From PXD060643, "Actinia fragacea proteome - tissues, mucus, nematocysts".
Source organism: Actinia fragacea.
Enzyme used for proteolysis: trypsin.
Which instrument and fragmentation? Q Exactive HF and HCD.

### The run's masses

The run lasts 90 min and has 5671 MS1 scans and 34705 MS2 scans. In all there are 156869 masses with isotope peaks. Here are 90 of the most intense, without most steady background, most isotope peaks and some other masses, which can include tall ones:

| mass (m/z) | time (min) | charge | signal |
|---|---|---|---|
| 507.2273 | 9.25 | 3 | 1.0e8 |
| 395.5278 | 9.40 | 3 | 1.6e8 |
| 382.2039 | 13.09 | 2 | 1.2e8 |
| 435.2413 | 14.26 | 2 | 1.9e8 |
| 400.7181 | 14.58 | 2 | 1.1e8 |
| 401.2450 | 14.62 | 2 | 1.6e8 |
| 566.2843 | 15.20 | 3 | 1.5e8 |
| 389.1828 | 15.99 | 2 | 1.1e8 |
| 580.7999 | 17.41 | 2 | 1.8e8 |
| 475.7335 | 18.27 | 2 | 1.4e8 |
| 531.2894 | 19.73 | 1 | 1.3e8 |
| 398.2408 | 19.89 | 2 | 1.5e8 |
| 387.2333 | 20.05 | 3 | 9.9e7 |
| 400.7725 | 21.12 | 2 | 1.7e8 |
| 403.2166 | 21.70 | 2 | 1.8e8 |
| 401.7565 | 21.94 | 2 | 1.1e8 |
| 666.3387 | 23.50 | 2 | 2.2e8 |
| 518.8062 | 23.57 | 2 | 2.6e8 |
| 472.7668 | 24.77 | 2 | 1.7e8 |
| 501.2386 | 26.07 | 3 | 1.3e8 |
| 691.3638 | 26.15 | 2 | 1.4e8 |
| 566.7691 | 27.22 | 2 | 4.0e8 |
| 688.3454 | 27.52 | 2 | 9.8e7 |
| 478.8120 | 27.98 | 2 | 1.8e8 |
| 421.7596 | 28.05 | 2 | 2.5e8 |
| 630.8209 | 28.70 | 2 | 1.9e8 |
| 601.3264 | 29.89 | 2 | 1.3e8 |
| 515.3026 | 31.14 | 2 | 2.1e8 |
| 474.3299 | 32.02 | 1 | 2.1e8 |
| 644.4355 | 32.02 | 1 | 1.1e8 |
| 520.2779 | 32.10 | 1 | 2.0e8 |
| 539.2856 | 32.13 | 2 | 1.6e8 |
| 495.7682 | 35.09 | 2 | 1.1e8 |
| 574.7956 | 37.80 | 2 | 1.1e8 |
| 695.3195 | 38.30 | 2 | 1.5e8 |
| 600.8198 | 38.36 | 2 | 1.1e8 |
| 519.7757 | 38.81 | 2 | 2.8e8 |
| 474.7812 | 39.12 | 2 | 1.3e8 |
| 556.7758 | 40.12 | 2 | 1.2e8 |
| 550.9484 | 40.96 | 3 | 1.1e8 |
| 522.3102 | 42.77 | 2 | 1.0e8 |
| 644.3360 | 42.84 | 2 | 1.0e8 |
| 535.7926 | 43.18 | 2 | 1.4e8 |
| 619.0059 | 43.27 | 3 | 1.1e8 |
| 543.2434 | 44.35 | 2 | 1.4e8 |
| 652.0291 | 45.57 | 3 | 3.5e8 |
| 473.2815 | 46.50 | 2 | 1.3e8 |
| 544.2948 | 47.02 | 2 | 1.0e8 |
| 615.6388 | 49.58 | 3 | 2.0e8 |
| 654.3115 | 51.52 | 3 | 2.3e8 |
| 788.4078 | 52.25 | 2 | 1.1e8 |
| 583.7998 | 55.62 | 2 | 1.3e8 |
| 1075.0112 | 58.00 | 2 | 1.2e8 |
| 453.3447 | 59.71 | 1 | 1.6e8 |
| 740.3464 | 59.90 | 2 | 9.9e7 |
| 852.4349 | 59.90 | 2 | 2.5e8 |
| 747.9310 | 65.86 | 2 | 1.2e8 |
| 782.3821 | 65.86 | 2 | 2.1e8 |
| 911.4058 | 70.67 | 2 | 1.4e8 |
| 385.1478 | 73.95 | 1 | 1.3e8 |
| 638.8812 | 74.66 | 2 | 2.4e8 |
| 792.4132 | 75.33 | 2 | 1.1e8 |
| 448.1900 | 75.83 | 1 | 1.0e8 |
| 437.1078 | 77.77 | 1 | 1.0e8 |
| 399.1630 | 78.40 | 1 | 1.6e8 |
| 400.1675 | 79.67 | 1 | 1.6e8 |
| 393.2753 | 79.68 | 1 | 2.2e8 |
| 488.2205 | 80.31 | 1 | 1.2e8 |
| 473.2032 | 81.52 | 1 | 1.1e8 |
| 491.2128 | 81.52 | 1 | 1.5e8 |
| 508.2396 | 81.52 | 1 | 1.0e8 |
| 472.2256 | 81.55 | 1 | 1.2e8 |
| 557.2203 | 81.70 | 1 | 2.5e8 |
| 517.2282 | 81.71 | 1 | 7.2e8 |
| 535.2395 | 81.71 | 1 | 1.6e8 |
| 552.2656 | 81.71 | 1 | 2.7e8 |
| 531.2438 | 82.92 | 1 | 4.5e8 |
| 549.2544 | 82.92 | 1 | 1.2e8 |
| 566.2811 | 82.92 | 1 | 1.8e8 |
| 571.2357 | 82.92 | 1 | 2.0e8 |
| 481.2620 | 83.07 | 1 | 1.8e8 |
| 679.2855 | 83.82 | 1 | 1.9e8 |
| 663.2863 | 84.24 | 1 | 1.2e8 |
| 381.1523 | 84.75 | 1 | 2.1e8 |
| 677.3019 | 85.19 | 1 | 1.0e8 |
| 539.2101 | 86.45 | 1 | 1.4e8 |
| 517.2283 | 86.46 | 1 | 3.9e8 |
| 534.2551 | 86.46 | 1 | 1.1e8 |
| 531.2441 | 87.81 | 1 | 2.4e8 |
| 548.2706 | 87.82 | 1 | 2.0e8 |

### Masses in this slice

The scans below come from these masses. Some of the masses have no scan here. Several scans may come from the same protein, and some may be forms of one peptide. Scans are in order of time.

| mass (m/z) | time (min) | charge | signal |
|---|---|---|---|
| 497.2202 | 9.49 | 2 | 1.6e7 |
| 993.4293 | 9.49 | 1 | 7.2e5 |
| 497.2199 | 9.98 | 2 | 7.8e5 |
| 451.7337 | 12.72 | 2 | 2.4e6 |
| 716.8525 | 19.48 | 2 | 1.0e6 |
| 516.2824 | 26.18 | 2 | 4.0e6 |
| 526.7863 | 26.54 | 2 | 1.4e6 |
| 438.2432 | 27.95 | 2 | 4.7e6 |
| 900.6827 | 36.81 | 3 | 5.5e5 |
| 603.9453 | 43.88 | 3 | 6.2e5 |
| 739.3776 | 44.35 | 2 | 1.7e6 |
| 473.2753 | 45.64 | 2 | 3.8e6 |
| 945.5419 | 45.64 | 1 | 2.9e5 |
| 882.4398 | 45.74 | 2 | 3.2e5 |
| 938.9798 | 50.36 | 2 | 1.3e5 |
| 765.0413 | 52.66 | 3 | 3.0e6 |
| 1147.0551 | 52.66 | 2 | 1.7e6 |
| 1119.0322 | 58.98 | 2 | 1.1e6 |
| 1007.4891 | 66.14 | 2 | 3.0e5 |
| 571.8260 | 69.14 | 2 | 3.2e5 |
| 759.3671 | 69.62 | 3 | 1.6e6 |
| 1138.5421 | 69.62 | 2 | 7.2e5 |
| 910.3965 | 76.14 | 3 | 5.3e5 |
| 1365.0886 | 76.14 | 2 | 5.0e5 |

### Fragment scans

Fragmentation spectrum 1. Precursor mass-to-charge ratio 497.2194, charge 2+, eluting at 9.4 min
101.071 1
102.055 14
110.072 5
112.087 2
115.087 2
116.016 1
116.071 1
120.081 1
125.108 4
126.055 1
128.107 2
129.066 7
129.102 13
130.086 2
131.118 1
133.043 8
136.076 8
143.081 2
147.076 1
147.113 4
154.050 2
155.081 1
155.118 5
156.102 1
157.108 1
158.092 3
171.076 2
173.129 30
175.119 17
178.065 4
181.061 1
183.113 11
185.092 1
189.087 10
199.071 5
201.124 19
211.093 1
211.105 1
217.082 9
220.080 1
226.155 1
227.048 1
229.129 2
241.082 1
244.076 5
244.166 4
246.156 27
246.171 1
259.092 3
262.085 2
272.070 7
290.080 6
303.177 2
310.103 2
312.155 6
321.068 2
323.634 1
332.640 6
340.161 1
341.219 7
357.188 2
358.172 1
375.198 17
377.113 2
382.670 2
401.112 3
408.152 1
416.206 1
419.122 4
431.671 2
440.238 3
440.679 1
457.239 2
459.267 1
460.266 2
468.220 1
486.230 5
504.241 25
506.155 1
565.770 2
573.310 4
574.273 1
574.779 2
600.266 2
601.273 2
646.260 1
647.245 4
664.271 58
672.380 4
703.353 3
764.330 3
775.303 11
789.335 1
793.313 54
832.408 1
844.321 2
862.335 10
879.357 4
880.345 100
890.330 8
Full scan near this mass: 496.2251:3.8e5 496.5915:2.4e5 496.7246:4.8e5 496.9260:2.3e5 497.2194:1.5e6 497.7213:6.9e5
Fragment annotation:
175.119 y1
246.156 y2
375.198 y3
504.241 y4
664.271 y5
332.640 y5^2
793.313 y6
880.345 y7
440.679 y7^2
201.124 b2
157.108 y1-H2O
158.092 y1-NH3
229.129 y2-NH3
357.188 y3-H2O
358.172 y3-NH3
486.230 y4-H2O
646.260 y5-H2O
647.245 y5-NH3
323.634 y5-H2O^2
775.303 y6-H2O
862.335 y7-H2O
431.671 y7-H2O^2
183.113 b2-H2O
312.155 b3-H2O
173.129 a2
189.087 internal SE-CO
199.071 internal SE-H2O
217.082 internal SE
241.082 internal EE-H2O
259.092 internal EE
262.085 internal EC[+57.0215]-CO
272.070 internal EC[+57.0215]-H2O
290.080 internal EC[+57.0215]
377.113 internal SEC[+57.0215]
401.112 internal EC[+57.0215]E-H2O
419.122 internal EC[+57.0215]E
506.155 internal SEC[+57.0215]E
102.055 imm E
112.087 imm R-NH3
133.043 imm C(cam)
Top hit: LSEC[+57.0215]EEAR
Probability: 0.99
Close rivals: none in contention
From: Equistatin (LOC116298417, A0A6P8I4D9, Actinia tenebrosa)

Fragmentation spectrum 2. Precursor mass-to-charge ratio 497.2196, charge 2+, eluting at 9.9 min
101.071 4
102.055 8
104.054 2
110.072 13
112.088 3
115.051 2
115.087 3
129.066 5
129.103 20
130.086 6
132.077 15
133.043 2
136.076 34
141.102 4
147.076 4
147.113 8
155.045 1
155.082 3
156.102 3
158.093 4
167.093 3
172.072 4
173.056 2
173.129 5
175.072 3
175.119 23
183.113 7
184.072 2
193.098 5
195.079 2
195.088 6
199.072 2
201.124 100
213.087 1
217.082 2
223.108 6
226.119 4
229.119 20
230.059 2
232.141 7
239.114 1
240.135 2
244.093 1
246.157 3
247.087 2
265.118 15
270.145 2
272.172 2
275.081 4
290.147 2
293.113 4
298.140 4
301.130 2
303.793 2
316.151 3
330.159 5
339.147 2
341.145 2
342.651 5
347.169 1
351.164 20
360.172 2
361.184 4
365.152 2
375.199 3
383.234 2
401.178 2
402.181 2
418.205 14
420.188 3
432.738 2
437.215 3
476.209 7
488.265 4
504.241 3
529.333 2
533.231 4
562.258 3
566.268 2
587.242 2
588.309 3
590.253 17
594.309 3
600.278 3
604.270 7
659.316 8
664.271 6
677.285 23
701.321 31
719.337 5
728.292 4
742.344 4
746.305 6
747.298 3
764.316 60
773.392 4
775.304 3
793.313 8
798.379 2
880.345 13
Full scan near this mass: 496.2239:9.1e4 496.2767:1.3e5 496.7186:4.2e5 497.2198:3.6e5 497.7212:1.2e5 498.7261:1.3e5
Same precursor as scan 1. The peaks in common include scan 1's b2, y1, y2, y3, y4, y5, y6 and y7.
Fragment annotation:
175.119 y1
246.157 y2
375.199 y3
504.241 y4
664.271 y5
793.313 y6
880.345 y7
201.124 b2
158.093 y1-NH3
775.304 y6-H2O
183.113 b2-H2O
173.129 a2
102.055 imm E
112.088 imm R-NH3
133.043 imm C(cam)
Top hit: LSEC[+57.0215]EEAR
Probability: 0.99
Close rivals: none in contention
From: Equistatin (LOC116298417, A0A6P8I4D9, Actinia tenebrosa)

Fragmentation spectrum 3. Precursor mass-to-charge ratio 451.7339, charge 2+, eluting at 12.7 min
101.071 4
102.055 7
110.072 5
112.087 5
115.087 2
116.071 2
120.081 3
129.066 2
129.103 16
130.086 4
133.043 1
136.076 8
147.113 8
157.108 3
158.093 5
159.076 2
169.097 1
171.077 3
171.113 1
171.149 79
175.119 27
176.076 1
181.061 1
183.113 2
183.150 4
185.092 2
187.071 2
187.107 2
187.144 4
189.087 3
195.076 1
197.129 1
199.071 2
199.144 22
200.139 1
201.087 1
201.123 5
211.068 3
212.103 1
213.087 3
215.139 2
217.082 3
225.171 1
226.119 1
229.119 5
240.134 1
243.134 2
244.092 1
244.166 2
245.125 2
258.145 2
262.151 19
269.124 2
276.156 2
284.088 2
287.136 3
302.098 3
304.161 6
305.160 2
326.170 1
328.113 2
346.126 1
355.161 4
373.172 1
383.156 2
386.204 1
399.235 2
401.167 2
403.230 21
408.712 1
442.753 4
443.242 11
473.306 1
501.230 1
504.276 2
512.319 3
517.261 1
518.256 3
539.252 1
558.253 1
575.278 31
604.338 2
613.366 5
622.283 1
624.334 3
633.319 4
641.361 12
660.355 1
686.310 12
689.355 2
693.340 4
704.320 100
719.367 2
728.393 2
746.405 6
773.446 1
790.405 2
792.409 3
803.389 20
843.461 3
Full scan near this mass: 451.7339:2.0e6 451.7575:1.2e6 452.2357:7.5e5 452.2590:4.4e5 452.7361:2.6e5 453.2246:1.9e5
Fragment annotation:
175.119 y1
304.161 y2
403.230 y3
518.256 y4
575.278 y5
704.320 y6
803.389 y7
199.144 b2
157.108 y1-H2O
158.093 y1-NH3
287.136 y2-NH3
386.204 y3-NH3
501.230 y4-NH3
558.253 y5-NH3
686.310 y6-H2O
171.149 a2
159.076 internal EG-CO
187.071 internal EG
201.123 internal VE-CO
229.119 internal VE
284.088 internal EGD-H2O
302.098 internal EGD
401.167 internal VEGD
102.055 imm E
112.087 imm R-NH3
Top hit: VVEGDVER
Probability: 0.99
Close rivals: none in contention
From: Uncharacterized protein LOC116292502 (LOC116292502, A0A6P8HH17, Actinia tenebrosa)

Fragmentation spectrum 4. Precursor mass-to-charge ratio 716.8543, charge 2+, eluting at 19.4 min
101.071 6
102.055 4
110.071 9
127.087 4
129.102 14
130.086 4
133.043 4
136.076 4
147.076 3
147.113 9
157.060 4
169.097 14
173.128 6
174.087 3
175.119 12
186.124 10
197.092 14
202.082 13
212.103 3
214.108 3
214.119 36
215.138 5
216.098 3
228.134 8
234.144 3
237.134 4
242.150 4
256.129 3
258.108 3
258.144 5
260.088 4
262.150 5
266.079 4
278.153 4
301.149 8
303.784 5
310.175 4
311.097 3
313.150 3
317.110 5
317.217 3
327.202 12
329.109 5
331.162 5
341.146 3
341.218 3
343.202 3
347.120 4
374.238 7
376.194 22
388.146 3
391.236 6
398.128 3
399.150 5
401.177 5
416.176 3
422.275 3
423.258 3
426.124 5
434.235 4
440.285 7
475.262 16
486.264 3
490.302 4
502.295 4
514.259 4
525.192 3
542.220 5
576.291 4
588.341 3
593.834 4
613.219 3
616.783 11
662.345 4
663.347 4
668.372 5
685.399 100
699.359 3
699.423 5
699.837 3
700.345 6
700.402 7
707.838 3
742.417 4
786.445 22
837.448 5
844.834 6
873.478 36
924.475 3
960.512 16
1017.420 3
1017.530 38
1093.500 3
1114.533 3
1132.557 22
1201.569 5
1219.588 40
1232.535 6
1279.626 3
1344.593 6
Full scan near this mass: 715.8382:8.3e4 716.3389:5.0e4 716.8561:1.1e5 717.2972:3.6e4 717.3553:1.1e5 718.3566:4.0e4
Fragment annotation:
175.119 y1
262.150 y2
376.194 y3
475.262 y4
588.341 y5
685.399 y6
786.445 y7
873.478 y8
960.512 y9
1017.530 y10
1132.557 y11
1219.588 y12
214.119 b2
301.149 b3
416.176 b4
668.372 y6-NH3
1201.569 y12-H2O
197.092 b2-NH3
399.150 b4-NH3
542.220 b6-H2O
186.124 a2
174.087 internal NS-CO
202.082 internal NS
260.088 internal SDG
317.110 internal NSD
327.202 internal IVN
347.120 internal SDGS
Top hit: VNSDGSSTPIVNSR
Probability: 0.99
Close rivals: none in contention
From: Uncharacterized protein LOC116292502 (LOC116292502, A0A6P8HH17, Actinia tenebrosa)

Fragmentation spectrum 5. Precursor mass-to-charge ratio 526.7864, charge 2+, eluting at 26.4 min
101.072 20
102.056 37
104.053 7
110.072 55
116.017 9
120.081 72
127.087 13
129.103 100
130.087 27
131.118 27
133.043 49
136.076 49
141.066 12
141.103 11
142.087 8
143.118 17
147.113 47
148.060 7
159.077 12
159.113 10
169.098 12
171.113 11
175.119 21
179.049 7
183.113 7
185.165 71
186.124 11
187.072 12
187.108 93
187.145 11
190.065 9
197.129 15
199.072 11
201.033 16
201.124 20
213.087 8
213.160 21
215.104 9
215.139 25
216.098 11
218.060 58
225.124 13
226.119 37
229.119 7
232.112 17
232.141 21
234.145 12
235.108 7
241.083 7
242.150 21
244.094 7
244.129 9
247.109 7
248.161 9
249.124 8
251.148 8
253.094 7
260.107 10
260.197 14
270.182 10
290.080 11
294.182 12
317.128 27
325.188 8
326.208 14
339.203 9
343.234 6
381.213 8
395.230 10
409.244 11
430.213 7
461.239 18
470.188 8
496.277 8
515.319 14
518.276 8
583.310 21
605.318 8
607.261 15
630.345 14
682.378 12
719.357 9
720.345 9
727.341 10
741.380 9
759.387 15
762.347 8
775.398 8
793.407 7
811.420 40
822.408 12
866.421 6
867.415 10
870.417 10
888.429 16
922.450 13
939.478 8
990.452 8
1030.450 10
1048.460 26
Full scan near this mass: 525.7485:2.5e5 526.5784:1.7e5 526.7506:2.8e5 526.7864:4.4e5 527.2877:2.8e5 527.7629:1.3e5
Fragment annotation:
147.113 y1
294.182 y2
395.230 y3
496.277 y4
583.310 y5
682.378 y6
811.420 y7
939.478 y8
242.150 b2
759.387 b7
129.103 y1-H2O
130.087 y1-NH3
793.407 y7-H2O
922.450 y8-NH3
461.239 y8-H2O^2
225.124 b2-NH3
741.380 b7-H2O
518.276 parent-NH3^2
101.072 imm Q
102.056 imm E
120.081 imm F
Top hit: IQEVSTTFK
Probability: 0.99
Close rivals: none in contention
From: Uncharacterized protein LOC116292502 (LOC116292502, A0A6P8HH17, Actinia tenebrosa)

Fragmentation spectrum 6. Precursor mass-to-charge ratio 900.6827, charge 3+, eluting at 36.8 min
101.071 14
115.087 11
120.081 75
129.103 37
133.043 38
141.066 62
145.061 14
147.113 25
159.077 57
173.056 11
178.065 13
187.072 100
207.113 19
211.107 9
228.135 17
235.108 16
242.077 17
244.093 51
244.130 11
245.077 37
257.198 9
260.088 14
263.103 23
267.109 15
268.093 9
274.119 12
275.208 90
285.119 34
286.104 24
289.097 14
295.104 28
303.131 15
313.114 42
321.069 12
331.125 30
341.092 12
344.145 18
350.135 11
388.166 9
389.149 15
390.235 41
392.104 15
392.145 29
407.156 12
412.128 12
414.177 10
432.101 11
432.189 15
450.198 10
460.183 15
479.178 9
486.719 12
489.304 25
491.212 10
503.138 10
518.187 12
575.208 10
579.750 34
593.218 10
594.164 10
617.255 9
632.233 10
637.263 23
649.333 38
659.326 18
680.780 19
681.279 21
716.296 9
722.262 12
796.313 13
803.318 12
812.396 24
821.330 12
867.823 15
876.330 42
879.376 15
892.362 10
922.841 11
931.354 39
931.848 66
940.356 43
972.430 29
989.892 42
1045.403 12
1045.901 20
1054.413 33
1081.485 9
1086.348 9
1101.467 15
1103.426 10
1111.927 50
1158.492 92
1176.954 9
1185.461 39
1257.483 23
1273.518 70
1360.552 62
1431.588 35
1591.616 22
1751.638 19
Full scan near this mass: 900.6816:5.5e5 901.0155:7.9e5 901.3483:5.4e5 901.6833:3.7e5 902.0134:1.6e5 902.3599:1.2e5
Fragment annotation:
147.113 y1
275.208 y2
390.235 y3
489.304 y4
649.333 y5
812.396 y6
972.430 y7
486.719 y7^2
1101.467 y8
1158.492 y9
579.750 y9^2
1273.518 y10
637.263 y10^2
1360.552 y11
680.780 y11^2
1431.588 y12
716.296 y12^2
1591.616 y13
796.313 y13^2
1751.638 y14
876.330 y14^2
940.356 y15^2
989.892 y16^2
1054.413 y17^2
1111.927 y18^2
1185.461 y19^2
1257.483 y21^2
187.072 b2
244.093 b3
331.125 b4
593.218 b6
722.262 b7
821.330 b8
129.103 y1-H2O
257.198 y2-H2O
867.823 y14-NH3^2
931.354 y15-H2O^2
931.848 y15-NH3^2
1045.403 y17-H2O^2
1045.901 y17-NH3^2
1176.954 y19-NH3^2
313.114 b4-H2O
460.183 b5-H2O
575.208 b6-H2O
803.318 b8-H2O
159.077 a2
303.131 a4
145.061 internal GS
173.056 internal DG
207.113 internal SF-CO
228.135 internal VQ
235.108 internal SF
242.077 internal DGS-H2O
244.130 internal DK
245.077 internal DE
260.088 internal DGS
263.103 internal FD
289.097 internal QC[+57.0215]
321.069 internal C[+57.0215]C[+57.0215]
344.145 internal DEV
350.135 internal SFD
388.166 internal VQC[+57.0215]
392.104 internal C[+57.0215]C[+57.0215]A
392.145 internal FDE
407.156 internal DGSF
479.178 internal SFDE
491.212 internal FDEV
101.071 imm Q
120.081 imm F
133.043 imm C(cam)
681.279 y11^2 13C
Top hit: ADGSFDEVQC[+57.0215]C[+57.0215]ASN[+0.9840]GEC[+57.0215]YC[+57.0215]VDKK
Probability: 0.99
Close rivals: none in contention
From: Equistatin (LOC116298417, A0A6P8I4D9, Actinia tenebrosa)

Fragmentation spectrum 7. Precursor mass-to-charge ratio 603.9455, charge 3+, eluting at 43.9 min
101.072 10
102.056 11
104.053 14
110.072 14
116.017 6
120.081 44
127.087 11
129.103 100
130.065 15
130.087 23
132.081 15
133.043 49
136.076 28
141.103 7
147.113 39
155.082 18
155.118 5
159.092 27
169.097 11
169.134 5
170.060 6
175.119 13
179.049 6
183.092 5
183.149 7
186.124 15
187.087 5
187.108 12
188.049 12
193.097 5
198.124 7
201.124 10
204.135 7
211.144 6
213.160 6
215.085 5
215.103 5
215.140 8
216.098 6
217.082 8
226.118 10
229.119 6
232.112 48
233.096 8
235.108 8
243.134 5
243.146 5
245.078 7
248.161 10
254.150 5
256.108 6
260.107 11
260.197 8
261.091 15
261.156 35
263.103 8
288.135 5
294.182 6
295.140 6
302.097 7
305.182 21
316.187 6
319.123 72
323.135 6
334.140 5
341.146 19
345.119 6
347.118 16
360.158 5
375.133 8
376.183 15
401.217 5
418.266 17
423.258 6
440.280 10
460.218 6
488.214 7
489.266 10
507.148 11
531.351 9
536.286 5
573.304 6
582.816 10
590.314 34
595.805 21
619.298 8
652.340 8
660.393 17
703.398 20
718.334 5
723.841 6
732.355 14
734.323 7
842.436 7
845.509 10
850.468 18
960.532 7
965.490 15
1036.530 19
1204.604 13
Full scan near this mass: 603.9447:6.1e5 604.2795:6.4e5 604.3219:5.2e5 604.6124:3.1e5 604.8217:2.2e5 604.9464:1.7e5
Fragment annotation:
147.113 y1
248.161 y2
305.182 y3
418.266 y4
531.351 y5
660.393 y6
845.509 y8
423.258 y8^2
960.532 y9
1204.604 y11
652.340 y12^2
732.355 y13^2
347.118 b2
507.148 b3
129.103 y1-H2O
130.087 y1-NH3
201.124 y4-NH3^2
536.286 y10-H2O^2
723.841 y13-NH3^2
133.043 a1
319.123 a2
302.097 internal EDG
375.133 internal C[+57.0215]VD
102.056 imm E
159.092 imm W
Top hit: C[+57.0215]WC[+57.0215]VDEDGKEILGTK
Probability: 0.99
Close rivals: none in contention
From: Equistatin (LOC116298417, A0A6P8I4D9, Actinia tenebrosa)

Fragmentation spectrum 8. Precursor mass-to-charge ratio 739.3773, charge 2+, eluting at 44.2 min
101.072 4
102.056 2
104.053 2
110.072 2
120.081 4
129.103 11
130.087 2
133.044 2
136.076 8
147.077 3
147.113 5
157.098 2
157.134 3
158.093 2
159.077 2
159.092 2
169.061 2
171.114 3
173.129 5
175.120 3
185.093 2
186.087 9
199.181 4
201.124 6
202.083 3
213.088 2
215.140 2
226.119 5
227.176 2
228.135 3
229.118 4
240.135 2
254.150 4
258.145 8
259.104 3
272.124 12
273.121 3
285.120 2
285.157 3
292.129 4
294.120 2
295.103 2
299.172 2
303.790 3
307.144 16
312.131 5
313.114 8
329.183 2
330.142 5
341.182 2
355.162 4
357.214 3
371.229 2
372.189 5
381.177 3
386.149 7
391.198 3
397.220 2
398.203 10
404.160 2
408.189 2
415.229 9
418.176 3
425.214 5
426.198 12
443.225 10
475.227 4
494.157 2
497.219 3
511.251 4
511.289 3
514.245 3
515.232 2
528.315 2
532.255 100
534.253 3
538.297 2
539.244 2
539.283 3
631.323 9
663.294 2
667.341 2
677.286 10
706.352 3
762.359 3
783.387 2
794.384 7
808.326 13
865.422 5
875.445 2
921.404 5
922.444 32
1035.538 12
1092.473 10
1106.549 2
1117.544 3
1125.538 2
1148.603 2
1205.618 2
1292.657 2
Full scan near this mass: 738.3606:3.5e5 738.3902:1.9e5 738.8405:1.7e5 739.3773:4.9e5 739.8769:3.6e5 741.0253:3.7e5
Fragment annotation:
147.113 y1
307.144 y2
532.255 y4
631.323 y5
794.384 y6
865.422 y7
922.444 y8
1035.538 y9
1148.603 y10
1292.657 y12
186.087 b2
273.121 b3
330.142 b4
443.225 b5
129.103 y1-H2O
130.087 y1-NH3
418.176 y3-NH3
514.245 y4-H2O
515.232 y4-NH3
169.061 b2-NH3
312.131 b4-H2O
313.114 b4-NH3
425.214 b5-H2O
426.198 b5-NH3
538.297 b6-H2O
539.283 b6-NH3
667.341 b8-NH3
158.093 a2
415.229 a5
171.114 internal GL
199.181 internal LI-CO
202.083 internal NS
226.119 internal PQ
227.176 internal LI
240.135 internal SGL-H2O
258.145 internal SGL
259.104 internal NSG
292.129 internal GAY
371.229 internal SGLI
372.189 internal NSGL
386.149 internal PQC[+57.0215]
391.198 internal GAYV
101.072 imm Q
133.044 imm C(cam)
136.076 imm Y
Top hit: ANSGLIGAYVPQC[+57.0215]K
Probability: 0.99
Close rivals: none in contention
From: Equistatin (LOC116298417, A0A6P8I4D9, Actinia tenebrosa)

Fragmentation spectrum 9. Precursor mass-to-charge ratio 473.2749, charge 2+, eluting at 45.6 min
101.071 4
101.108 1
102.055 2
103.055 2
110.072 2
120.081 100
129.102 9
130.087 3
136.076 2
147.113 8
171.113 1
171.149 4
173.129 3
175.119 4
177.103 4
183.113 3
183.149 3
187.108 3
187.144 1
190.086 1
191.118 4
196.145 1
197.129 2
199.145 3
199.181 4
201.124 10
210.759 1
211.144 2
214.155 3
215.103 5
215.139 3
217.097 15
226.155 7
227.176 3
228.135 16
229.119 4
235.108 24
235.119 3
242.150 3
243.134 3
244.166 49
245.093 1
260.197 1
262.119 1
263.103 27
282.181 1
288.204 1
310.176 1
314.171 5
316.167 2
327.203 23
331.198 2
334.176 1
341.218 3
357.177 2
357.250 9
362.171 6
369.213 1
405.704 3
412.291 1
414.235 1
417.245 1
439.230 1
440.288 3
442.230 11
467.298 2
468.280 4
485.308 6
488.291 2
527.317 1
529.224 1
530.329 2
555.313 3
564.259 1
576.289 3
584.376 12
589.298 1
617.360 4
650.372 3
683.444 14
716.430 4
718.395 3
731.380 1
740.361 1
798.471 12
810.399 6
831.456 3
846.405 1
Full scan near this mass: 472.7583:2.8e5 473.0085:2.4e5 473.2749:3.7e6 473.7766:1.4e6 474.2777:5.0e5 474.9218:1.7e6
Fragment annotation:
147.113 y1
244.166 y2
357.250 y3
485.308 y4
584.376 y5
683.444 y6
798.471 y7
263.103 b2
362.171 b3
589.298 b5
129.102 y1-H2O
130.087 y1-NH3
226.155 y2-H2O
467.298 y4-H2O
468.280 y4-NH3
245.093 b2-H2O
235.108 a2
334.176 a3
171.149 internal VV-CO
183.149 internal IP-CO
187.108 internal DV-CO
199.145 internal VV
211.144 internal IP
214.155 internal QI-CO
215.103 internal DV
228.135 internal VQ
242.150 internal QI
314.171 internal DVV
327.203 internal VVQ
341.218 internal VQI
440.288 internal VVQI
442.230 internal DVVQ
101.071 imm Q
101.108 imm K
120.081 imm F
Top hit: FDVVQIPK
Probability: 0.99
Close rivals: none in contention
From: Uncharacterized protein LOC116292502 (LOC116292502, A0A6P8HH17, Actinia tenebrosa)

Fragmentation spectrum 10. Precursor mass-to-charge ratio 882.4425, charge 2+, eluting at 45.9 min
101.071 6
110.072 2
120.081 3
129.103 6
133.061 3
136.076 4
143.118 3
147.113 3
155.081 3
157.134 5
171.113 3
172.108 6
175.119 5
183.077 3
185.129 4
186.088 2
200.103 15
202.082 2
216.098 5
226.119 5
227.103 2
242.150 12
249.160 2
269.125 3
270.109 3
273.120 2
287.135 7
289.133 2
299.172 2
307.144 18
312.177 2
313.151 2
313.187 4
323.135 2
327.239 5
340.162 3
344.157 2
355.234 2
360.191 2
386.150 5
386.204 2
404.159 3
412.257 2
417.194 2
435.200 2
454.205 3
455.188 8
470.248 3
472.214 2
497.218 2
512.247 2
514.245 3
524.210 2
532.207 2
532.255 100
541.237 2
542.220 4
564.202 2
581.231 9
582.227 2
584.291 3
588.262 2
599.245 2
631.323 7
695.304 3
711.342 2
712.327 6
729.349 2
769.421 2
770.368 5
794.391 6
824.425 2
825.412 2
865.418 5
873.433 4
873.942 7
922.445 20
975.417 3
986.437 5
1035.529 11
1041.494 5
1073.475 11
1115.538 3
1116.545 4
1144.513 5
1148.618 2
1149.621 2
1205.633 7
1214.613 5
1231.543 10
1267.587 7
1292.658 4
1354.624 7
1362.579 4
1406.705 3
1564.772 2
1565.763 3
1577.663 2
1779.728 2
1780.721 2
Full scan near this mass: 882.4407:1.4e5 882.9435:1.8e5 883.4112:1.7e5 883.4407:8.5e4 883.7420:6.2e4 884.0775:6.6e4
Relative to scan 8, the neutral mass is about 286.13 Da heavier. Shared peaks include scan 8's y4, y5, y6, y7, y8, y9, y10 and y12. Shifted by that mass: scan 8's b2 to 472.214 (b5 here), b5 to 729.349 (b8 here).
Fragment annotation:
147.113 y1
307.144 y2
435.200 y3
532.255 y4
631.323 y5
794.391 y6
865.418 y7
922.445 y8
1035.529 y9
1148.618 y10
1205.633 y11
1292.658 y12
1406.705 y13
1564.772 y15
200.103 b2
287.135 b3
472.214 b5
729.349 b8
129.103 y1-H2O
289.133 y2-H2O
417.194 y3-H2O
514.245 y4-H2O
183.077 b2-NH3
269.125 b3-H2O
270.109 b3-NH3
340.162 b4-H2O
454.205 b5-H2O
455.188 b5-NH3
541.237 b6-H2O
542.220 b6-NH3
599.245 b7-NH3
711.342 b8-H2O
712.327 b8-NH3
824.425 b9-H2O
825.412 b9-NH3
1115.538 b12-H2O
1116.545 b12-NH3
1214.613 b13-H2O
101.071 a1
172.108 a2
873.433 parent-H2O^2
143.118 internal GL-CO
171.113 internal GL
186.088 internal AN
202.082 internal NS
226.119 internal PQ
242.150 internal IGA
273.120 internal SAN
344.157 internal ASAN
355.234 internal LIGA
360.191 internal YVP
386.150 internal PQC[+57.0215]
136.076 imm Y
873.942 parent-H2O^2 13C
1149.621 y10 13C
1565.763 y15 13C
Top hit: QASANSGLIGAYVPQC[+57.0215]K
Probability: 0.99
Close rivals: none in contention
From: Equistatin (LOC116298417, A0A6P8I4D9, Actinia tenebrosa)

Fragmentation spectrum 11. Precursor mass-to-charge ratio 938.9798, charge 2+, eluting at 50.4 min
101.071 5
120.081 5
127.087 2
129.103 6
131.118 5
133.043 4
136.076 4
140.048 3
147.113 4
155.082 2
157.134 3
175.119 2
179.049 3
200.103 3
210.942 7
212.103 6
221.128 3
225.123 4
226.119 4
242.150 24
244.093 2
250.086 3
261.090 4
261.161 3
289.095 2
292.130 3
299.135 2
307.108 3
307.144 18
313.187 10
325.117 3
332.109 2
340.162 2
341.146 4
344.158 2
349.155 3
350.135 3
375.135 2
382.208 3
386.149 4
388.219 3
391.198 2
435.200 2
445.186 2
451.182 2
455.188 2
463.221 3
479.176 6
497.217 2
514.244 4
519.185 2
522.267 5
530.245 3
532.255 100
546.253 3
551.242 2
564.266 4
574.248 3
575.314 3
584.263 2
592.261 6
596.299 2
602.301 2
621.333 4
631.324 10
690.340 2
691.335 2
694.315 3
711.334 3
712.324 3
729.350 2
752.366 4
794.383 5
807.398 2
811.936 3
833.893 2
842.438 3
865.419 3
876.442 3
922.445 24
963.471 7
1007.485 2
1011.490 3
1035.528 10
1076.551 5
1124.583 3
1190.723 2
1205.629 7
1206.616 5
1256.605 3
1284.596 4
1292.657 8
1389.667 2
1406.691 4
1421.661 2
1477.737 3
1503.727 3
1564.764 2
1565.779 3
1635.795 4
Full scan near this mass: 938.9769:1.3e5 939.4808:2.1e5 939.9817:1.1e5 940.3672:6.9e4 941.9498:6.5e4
Against scan 10, the neutral mass is about 113.07 Da heavier. Shared peaks include that scan's y6, y7, y8, y9, y11, y12, y13 and y15. Moved by the same mass: scan 10's b8 to 842.438 (b9 here).
Fragment annotation:
147.113 y1
307.144 y2
435.200 y3
532.255 y4
631.324 y5
794.383 y6
865.419 y7
922.445 y8
1035.528 y9
1205.629 y11
1292.657 y12
1406.691 y13
1477.737 y14
1564.764 y15
1635.795 y16
242.150 b2
313.187 b3
729.350 b8
842.438 b9
129.103 y1-H2O
514.244 y4-H2O
1389.667 y13-NH3
225.123 b2-NH3
382.208 b4-H2O
711.334 b8-H2O
712.324 b8-NH3
200.103 internal QA
226.119 internal PQ
289.095 internal QC[+57.0215]
292.130 internal GAY
344.158 internal ASAN
386.149 internal PQC[+57.0215]
391.198 internal GAYV
101.071 imm Q
133.043 imm C(cam)
136.076 imm Y
1565.779 y15 13C
Top hit: LQASANSGLIGAYVPQC[+57.0215]K
Probability: 0.99
Close rivals: none in contention
From: Equistatin (LOC116298417, A0A6P8I4D9, Actinia tenebrosa)

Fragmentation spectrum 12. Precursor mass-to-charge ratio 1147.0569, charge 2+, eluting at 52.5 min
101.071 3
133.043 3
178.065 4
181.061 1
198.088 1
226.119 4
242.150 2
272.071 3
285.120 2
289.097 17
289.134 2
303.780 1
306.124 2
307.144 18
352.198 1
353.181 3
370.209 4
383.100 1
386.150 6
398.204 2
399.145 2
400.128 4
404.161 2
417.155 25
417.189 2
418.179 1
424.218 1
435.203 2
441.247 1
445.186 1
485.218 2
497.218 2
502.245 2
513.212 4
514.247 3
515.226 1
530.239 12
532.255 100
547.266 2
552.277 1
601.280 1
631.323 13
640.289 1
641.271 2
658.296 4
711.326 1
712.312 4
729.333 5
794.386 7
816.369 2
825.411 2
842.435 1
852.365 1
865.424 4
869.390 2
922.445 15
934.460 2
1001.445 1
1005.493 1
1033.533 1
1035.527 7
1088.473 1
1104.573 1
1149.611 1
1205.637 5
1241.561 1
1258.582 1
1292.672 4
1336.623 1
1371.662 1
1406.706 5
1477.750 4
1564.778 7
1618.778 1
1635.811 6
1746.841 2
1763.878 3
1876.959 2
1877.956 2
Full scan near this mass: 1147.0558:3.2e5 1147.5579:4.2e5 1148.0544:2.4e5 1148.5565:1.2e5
Relative to scan 11, the neutral mass is about 416.15 Da heavier. Shared peaks include scan 11's y8, y9, y11, y12, y13, y14, y15 and y16. Shifted by that mass: that scan's b2 to 658.296 (b5 here), b3 to 729.333 (b6 here), b9 to 1258.582 (b12 here).
Fragment annotation:
307.144 y2
435.203 y3
532.255 y4
631.323 y5
794.386 y6
865.424 y7
922.445 y8
1035.527 y9
1205.637 y11
1292.672 y12
1406.706 y13
1477.750 y14
1564.778 y15
1635.811 y16
1763.878 y17
1876.959 y18
289.097 b2
417.155 b3
530.239 b4
658.296 b5
729.333 b6
816.369 b7
1001.445 b9
1088.473 b10
1258.582 b12
1371.662 b13
289.134 y2-H2O
417.189 y3-H2O
418.179 y3-NH3
514.247 y4-H2O
515.226 y4-NH3
1618.778 y16-NH3
1746.841 y17-NH3
272.071 b2-NH3
399.145 b3-H2O
400.128 b3-NH3
513.212 b4-NH3
640.289 b5-H2O
641.271 b5-NH3
711.326 b6-H2O
712.312 b6-NH3
869.390 b8-H2O
1241.561 b12-NH3
133.043 a1
502.245 a4
226.119 internal PQ
242.150 internal QL
370.209 internal QQL
386.150 internal PQC[+57.0215]
441.247 internal QLQA
485.218 internal VPQC[+57.0215]
101.071 imm Q
1877.956 y18 13C
Top hit: C[+57.0215]QQLQASANSGLIGAYVPQC[+57.0215]K
Probability: 0.99
Close rivals: none in contention
From: Equistatin (LOC116298417, A0A6P8I4D9, Actinia tenebrosa)

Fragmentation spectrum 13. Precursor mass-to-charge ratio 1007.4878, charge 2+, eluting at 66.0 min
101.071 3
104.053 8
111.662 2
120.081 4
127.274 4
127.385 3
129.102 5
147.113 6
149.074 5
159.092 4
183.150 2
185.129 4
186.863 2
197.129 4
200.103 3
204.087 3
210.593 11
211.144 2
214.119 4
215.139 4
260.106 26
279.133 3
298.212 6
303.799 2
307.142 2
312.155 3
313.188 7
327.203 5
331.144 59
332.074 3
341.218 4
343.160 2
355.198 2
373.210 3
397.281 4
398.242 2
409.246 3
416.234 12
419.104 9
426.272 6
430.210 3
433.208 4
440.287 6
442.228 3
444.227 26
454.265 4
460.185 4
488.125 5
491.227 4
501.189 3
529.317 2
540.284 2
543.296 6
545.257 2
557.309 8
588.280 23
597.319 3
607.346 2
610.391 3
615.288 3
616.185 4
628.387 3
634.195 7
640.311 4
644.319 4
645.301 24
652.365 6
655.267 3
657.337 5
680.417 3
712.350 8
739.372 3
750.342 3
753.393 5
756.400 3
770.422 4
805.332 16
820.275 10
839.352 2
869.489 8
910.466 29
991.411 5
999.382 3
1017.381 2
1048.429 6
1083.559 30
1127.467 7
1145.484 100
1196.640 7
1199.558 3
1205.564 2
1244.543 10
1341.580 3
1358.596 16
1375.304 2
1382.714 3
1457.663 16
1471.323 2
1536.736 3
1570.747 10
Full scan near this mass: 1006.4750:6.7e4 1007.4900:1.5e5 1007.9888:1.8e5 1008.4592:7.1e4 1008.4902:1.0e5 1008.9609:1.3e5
Fragment annotation:
147.113 y1
307.142 y2
491.227 y4
588.280 y5
645.301 y6
805.332 y7
991.411 y8
1048.429 y9
1145.484 y10
1244.543 y11
1358.596 y12
1457.663 y13
1570.747 y14
260.106 b2
331.144 b3
444.227 b4
557.309 b5
770.422 b7
869.489 b8
129.102 y1-H2O
1127.467 y10-H2O
1341.580 y12-NH3
540.284 b5-NH3
753.393 b7-NH3
416.234 a4
529.317 a5
185.129 internal AI
197.129 internal VP
200.103 internal QA
214.119 internal VN
298.212 internal AII
313.188 internal QAI
327.203 internal IVN
397.281 internal AIIV
426.272 internal QAII
440.287 internal IIVN
501.189 internal PGWC[+57.0215]
655.267 internal PGWC[+57.0215]GP
101.071 imm Q
104.053 imm M
159.092 imm W
Top hit: MQAIIVNVPGWC[+57.0215]GPPSC[+57.0215]K
Probability: 0.99
Close rivals: none in contention
From: Equistatin (LOC116298417, A0A6P8I4D9, Actinia tenebrosa)

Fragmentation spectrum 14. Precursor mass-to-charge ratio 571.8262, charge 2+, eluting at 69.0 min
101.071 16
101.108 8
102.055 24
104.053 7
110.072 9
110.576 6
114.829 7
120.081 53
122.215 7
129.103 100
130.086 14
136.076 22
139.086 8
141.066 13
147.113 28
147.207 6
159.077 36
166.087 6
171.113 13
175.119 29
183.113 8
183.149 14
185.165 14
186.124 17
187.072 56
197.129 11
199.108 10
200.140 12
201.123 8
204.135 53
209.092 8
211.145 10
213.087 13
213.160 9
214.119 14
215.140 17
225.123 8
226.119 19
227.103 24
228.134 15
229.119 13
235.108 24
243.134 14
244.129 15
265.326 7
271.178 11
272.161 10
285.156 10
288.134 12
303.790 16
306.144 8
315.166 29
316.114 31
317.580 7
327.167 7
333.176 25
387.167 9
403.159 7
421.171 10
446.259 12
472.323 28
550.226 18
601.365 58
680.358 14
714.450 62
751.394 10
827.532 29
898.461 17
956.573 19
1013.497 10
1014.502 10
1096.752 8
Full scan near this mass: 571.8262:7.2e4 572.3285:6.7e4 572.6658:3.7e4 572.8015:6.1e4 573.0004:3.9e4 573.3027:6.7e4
Fragment annotation:
175.119 y1
472.323 y4
601.365 y5
714.450 y6
827.532 y7
956.573 y8
187.072 b2
316.114 b3
271.178 y2-NH3
159.077 a2
102.055 imm E
Top hit: GEELLEAILR
Probability: 0.99
Close rivals: none in contention
From: Uncharacterized protein LOC116292502 (LOC116292502, A0A6P8HH17, Actinia tenebrosa)

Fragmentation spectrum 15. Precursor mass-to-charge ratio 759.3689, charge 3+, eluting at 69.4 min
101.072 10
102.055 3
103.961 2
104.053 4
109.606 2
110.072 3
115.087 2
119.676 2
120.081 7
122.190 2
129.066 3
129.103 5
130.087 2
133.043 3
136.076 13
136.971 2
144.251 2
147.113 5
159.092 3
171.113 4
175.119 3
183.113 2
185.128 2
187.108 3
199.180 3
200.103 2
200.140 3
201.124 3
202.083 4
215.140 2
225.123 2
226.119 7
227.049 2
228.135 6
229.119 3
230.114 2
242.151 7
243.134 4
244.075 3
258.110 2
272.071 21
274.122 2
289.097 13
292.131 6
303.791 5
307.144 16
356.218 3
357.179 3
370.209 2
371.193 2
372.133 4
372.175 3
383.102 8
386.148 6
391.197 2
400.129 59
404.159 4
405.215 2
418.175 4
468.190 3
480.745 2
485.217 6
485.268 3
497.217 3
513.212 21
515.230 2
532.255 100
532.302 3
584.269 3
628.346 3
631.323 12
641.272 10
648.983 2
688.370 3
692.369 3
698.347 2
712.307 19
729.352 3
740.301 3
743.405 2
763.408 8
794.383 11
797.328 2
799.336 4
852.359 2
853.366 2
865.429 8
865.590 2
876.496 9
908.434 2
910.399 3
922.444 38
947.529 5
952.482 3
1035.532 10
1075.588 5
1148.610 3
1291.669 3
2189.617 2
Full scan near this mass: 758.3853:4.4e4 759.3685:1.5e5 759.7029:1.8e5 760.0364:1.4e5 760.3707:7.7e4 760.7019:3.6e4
Relative to scan 12, the neutral mass is about 17.01 Da lighter. Shared peaks include scan 12's b2, y2, y4, y5, y6, y7, y8 and y9. Shifted by that mass: that scan's b4 to 513.212, b5 to 641.272, b6 to 712.307, b7 to 799.336.
Fragment annotation:
147.113 y1
307.144 y2
532.255 y4
631.323 y5
794.383 y6
865.429 y7
922.444 y8
1035.532 y9
1148.610 y10
289.097 b2
400.129 b3
513.212 b4
641.272 b5
712.307 b6
799.336 b7
129.103 y1-H2O
130.087 y1-NH3
418.175 y3-NH3
515.230 y4-NH3
272.071 b2-NH3
383.102 b3-NH3
852.359 b8-H2O
133.043 a1
372.133 a3
485.217 a4
129.066 internal GA
171.113 internal GL
200.103 internal QA
202.083 internal NS
225.123 internal Q[-17.0265]L
226.119 internal PQ
230.114 internal ASA
242.151 internal LQ
292.131 internal GAY
386.148 internal PQC[+57.0215]
391.197 internal GAYV
405.215 internal IGAY
101.072 imm Q
136.076 imm Y
Top hit: C[+57.0215]QQ[-17.0265]LQASANSGLIGAYVPQC[+57.0215]K
Probability: 0.70
Close rivals: none in contention
From: Equistatin (LOC116298417, A0A6P8I4D9, Actinia tenebrosa), if the peptide is right

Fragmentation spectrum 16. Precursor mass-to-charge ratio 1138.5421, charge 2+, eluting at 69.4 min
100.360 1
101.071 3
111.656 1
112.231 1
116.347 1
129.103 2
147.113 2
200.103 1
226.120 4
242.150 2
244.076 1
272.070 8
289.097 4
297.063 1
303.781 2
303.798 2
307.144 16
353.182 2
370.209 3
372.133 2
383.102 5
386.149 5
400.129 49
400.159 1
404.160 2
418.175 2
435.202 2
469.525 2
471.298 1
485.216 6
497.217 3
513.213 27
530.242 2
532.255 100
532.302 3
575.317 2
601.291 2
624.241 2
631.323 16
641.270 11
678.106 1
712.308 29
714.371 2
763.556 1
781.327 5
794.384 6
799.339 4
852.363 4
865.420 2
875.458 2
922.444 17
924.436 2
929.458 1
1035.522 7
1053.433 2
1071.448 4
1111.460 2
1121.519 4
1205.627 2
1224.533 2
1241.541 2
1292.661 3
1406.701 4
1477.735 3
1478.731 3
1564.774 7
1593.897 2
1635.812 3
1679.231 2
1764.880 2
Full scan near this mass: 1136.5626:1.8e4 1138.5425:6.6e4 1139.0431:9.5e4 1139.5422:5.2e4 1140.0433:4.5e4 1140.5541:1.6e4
Fragment annotation: no ion series assigned
Top hit: none found

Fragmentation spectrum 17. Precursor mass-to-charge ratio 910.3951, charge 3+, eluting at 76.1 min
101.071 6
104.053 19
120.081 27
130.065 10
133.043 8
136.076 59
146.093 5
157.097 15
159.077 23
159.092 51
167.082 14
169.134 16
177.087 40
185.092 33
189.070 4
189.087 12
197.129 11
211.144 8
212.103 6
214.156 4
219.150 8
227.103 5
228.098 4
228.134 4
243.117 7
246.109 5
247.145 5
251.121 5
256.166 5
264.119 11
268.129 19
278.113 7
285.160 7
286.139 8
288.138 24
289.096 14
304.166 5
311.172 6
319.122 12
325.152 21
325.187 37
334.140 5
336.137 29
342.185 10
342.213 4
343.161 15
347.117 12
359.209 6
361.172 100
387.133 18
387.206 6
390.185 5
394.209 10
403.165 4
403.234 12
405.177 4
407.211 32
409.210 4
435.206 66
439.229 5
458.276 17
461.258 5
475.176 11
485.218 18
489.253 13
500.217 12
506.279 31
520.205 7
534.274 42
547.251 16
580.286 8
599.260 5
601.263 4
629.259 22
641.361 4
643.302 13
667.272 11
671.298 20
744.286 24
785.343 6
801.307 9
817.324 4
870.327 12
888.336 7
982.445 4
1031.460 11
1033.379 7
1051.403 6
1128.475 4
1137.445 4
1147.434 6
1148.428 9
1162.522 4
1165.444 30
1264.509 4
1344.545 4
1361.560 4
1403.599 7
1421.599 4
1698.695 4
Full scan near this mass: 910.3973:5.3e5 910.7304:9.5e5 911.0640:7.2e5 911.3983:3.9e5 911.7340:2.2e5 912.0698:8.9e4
Fragment annotation:
177.087 y2
264.119 y3
361.172 y4
547.251 y5
1031.460 y9
157.097 b2
288.138 b3
435.206 b4
534.274 b5
1162.522 b10
1421.599 b13
159.077 y2-H2O
246.109 y3-H2O
343.161 y4-H2O
817.324 y7-H2O
1128.475 y10-NH3
1403.599 b13-H2O
407.211 a4
506.279 a5
167.082 internal PS-H2O
169.134 internal VP-CO
185.092 internal PS
189.070 internal GM
189.087 internal ST
197.129 internal VP
212.103 internal NP
219.150 internal FV-CO
227.103 internal PE
228.134 internal VQ
247.145 internal FV
268.129 internal PST-H2O
278.113 internal YN
286.139 internal PST
289.096 internal QC[+57.0215]
311.172 internal NPV
319.122 internal C[+57.0215]W-CO
325.187 internal PVQ
336.137 internal GMF
347.117 internal C[+57.0215]W
387.133 internal PEC[+57.0215]
403.165 internal EC[+57.0215]L
439.229 internal NPVQ
475.176 internal QC[+57.0215]W
485.218 internal PVQC[+57.0215]
500.217 internal PEC[+57.0215]L
629.259 internal PEC[+57.0215]LE
671.298 internal PVQC[+57.0215]W
744.286 internal PEC[+57.0215]LED
101.071 imm Q
104.053 imm M
120.081 imm F
133.043 imm C(cam)
136.076 imm Y
159.092 imm W
Top hit: VGMFVPEC[+57.0215]LEDGSYNPVQC[+57.0215]WPSTG
Probability: 0.90
Close rivals: none in contention
From: Equistatin (LOC116298417, A0A6P8I4D9, Actinia tenebrosa)

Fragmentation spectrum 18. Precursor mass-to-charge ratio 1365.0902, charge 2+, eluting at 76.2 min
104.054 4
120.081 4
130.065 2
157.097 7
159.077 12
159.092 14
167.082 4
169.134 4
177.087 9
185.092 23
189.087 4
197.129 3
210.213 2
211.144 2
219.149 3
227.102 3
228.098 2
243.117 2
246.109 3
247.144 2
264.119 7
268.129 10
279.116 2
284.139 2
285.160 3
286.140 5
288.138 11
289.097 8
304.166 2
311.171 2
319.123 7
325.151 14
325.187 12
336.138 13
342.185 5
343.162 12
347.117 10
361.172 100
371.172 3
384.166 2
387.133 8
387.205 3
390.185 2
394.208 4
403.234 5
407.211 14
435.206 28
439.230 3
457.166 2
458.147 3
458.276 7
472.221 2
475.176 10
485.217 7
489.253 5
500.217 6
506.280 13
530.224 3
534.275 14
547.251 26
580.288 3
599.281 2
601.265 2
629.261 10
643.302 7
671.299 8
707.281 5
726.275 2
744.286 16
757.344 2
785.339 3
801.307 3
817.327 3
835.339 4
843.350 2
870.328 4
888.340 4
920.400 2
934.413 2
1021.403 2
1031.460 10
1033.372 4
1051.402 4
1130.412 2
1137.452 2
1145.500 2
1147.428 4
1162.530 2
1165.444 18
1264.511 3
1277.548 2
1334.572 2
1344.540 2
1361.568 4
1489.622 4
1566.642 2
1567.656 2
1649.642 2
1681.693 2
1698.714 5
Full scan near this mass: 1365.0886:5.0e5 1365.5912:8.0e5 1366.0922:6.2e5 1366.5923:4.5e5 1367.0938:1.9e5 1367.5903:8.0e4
Same neutral mass as scan 17, at another charge and at about the same time. Shared peaks include scan 17's b4, b5, b10, y2, y3, y4, y5 and y9.
Fragment annotation:
177.087 y2
264.119 y3
361.172 y4
547.251 y5
707.281 y6
835.339 y7
934.413 y8
1031.460 y9
1145.500 y10
1567.656 y14
157.097 b2
288.138 b3
435.206 b4
534.275 b5
920.400 b8
1162.530 b10
1277.548 b11
1334.572 b12
1698.714 b15
159.077 y2-H2O
246.109 y3-H2O
343.162 y4-H2O
817.327 y7-H2O
1681.693 b15-NH3
407.211 a4
506.280 a5
167.082 internal PS-H2O
169.134 internal VP-CO
185.092 internal PS
189.087 internal ST
197.129 internal VP
219.149 internal FV-CO
227.102 internal PE
247.144 internal FV
268.129 internal PST-H2O
279.116 internal MF
284.139 internal WP
286.140 internal PST
289.097 internal QC[+57.0215]
311.171 internal NPV
319.123 internal C[+57.0215]W-CO
325.187 internal PVQ
336.138 internal GMF
347.117 internal C[+57.0215]W
371.172 internal WPS
387.133 internal PEC[+57.0215]
439.230 internal NPVQ
472.221 internal WPST
475.176 internal QC[+57.0215]W
485.217 internal PVQC[+57.0215]
500.217 internal PEC[+57.0215]L
629.261 internal PEC[+57.0215]LE
671.299 internal PVQC[+57.0215]W
744.286 internal PEC[+57.0215]LED
104.054 imm M
120.081 imm F
159.092 imm W
Top hit: VGMFVPEC[+57.0215]LEDGSYNPVQC[+57.0215]WPSTG
Probability: 0.99
Close rivals: none in contention
From: Equistatin (LOC116298417, A0A6P8I4D9, Actinia tenebrosa)

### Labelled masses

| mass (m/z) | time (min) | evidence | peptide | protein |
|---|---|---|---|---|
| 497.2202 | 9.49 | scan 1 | LSEC[+57.0215]EEAR | Equistatin (A0A6P8I4D9) |
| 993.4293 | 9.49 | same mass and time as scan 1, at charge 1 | LSEC[+57.0215]EEAR | Equistatin (A0A6P8I4D9) |
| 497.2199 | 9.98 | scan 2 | LSEC[+57.0215]EEAR | Equistatin (A0A6P8I4D9) |
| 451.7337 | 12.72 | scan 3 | VVEGDVER | Uncharacterized protein LOC116292502 (A0A6P8HH17) |
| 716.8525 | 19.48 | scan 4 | VNSDGSSTPIVNSR | Uncharacterized protein LOC116292502 (A0A6P8HH17) |
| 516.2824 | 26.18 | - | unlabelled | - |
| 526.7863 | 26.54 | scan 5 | IQEVSTTFK | Uncharacterized protein LOC116292502 (A0A6P8HH17) |
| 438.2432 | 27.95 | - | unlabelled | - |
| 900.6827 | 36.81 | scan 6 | ADGSFDEVQC[+57.0215]C[+57.0215]ASN[+0.9840]GEC[+57.0215]YC[+57.0215]VDKK | Equistatin (A0A6P8I4D9) |
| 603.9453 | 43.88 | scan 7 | C[+57.0215]WC[+57.0215]VDEDGKEILGTK | Equistatin (A0A6P8I4D9) |
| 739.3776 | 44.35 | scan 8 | ANSGLIGAYVPQC[+57.0215]K | Equistatin (A0A6P8I4D9) |
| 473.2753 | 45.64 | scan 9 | FDVVQIPK | Uncharacterized protein LOC116292502 (A0A6P8HH17) |
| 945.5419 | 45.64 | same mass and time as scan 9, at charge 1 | FDVVQIPK | Uncharacterized protein LOC116292502 (A0A6P8HH17) |
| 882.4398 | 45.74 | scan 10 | QASANSGLIGAYVPQC[+57.0215]K | Equistatin (A0A6P8I4D9) |
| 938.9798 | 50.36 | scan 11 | LQASANSGLIGAYVPQC[+57.0215]K | Equistatin (A0A6P8I4D9) |
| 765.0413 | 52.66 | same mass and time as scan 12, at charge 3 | C[+57.0215]QQLQASANSGLIGAYVPQC[+57.0215]K | Equistatin (A0A6P8I4D9) |
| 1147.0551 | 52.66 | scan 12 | C[+57.0215]QQLQASANSGLIGAYVPQC[+57.0215]K | Equistatin (A0A6P8I4D9) |
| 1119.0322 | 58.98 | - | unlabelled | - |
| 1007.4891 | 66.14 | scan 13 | MQAIIVNVPGWC[+57.0215]GPPSC[+57.0215]K | Equistatin (A0A6P8I4D9) |
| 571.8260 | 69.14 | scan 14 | GEELLEAILR | Uncharacterized protein LOC116292502 (A0A6P8HH17) |
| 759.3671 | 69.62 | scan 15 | C[+57.0215]QQ[-17.0265]LQASANSGLIGAYVPQC[+57.0215]K (uncertain) | Equistatin (A0A6P8I4D9), if the peptide is right |
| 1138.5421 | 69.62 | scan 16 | unlabelled | - |
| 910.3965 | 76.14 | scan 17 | VGMFVPEC[+57.0215]LEDGSYNPVQC[+57.0215]WPSTG | Equistatin (A0A6P8I4D9) |
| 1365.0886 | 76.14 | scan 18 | VGMFVPEC[+57.0215]LEDGSYNPVQC[+57.0215]WPSTG | Equistatin (A0A6P8I4D9) |

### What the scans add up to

- Scans 1, 2, 6, 7, 8, 10, 11, 12, 13, 17 and 18: 9 peptides of Equistatin (LOC116298417, A0A6P8I4D9, Actinia tenebrosa). These scans cover residues 21-41, 58-72, 92-132, 151-158 and 168-191 of its 215 residues. Scan 15 may belong here too.
- Scans 3, 4, 5, 9 and 14: 5 peptides of Uncharacterized protein LOC116292502 (LOC116292502, A0A6P8HH17, Actinia tenebrosa). These scans cover residues 141-149, 262-269, 322-335, 350-357 and 493-502 of its 507 residues.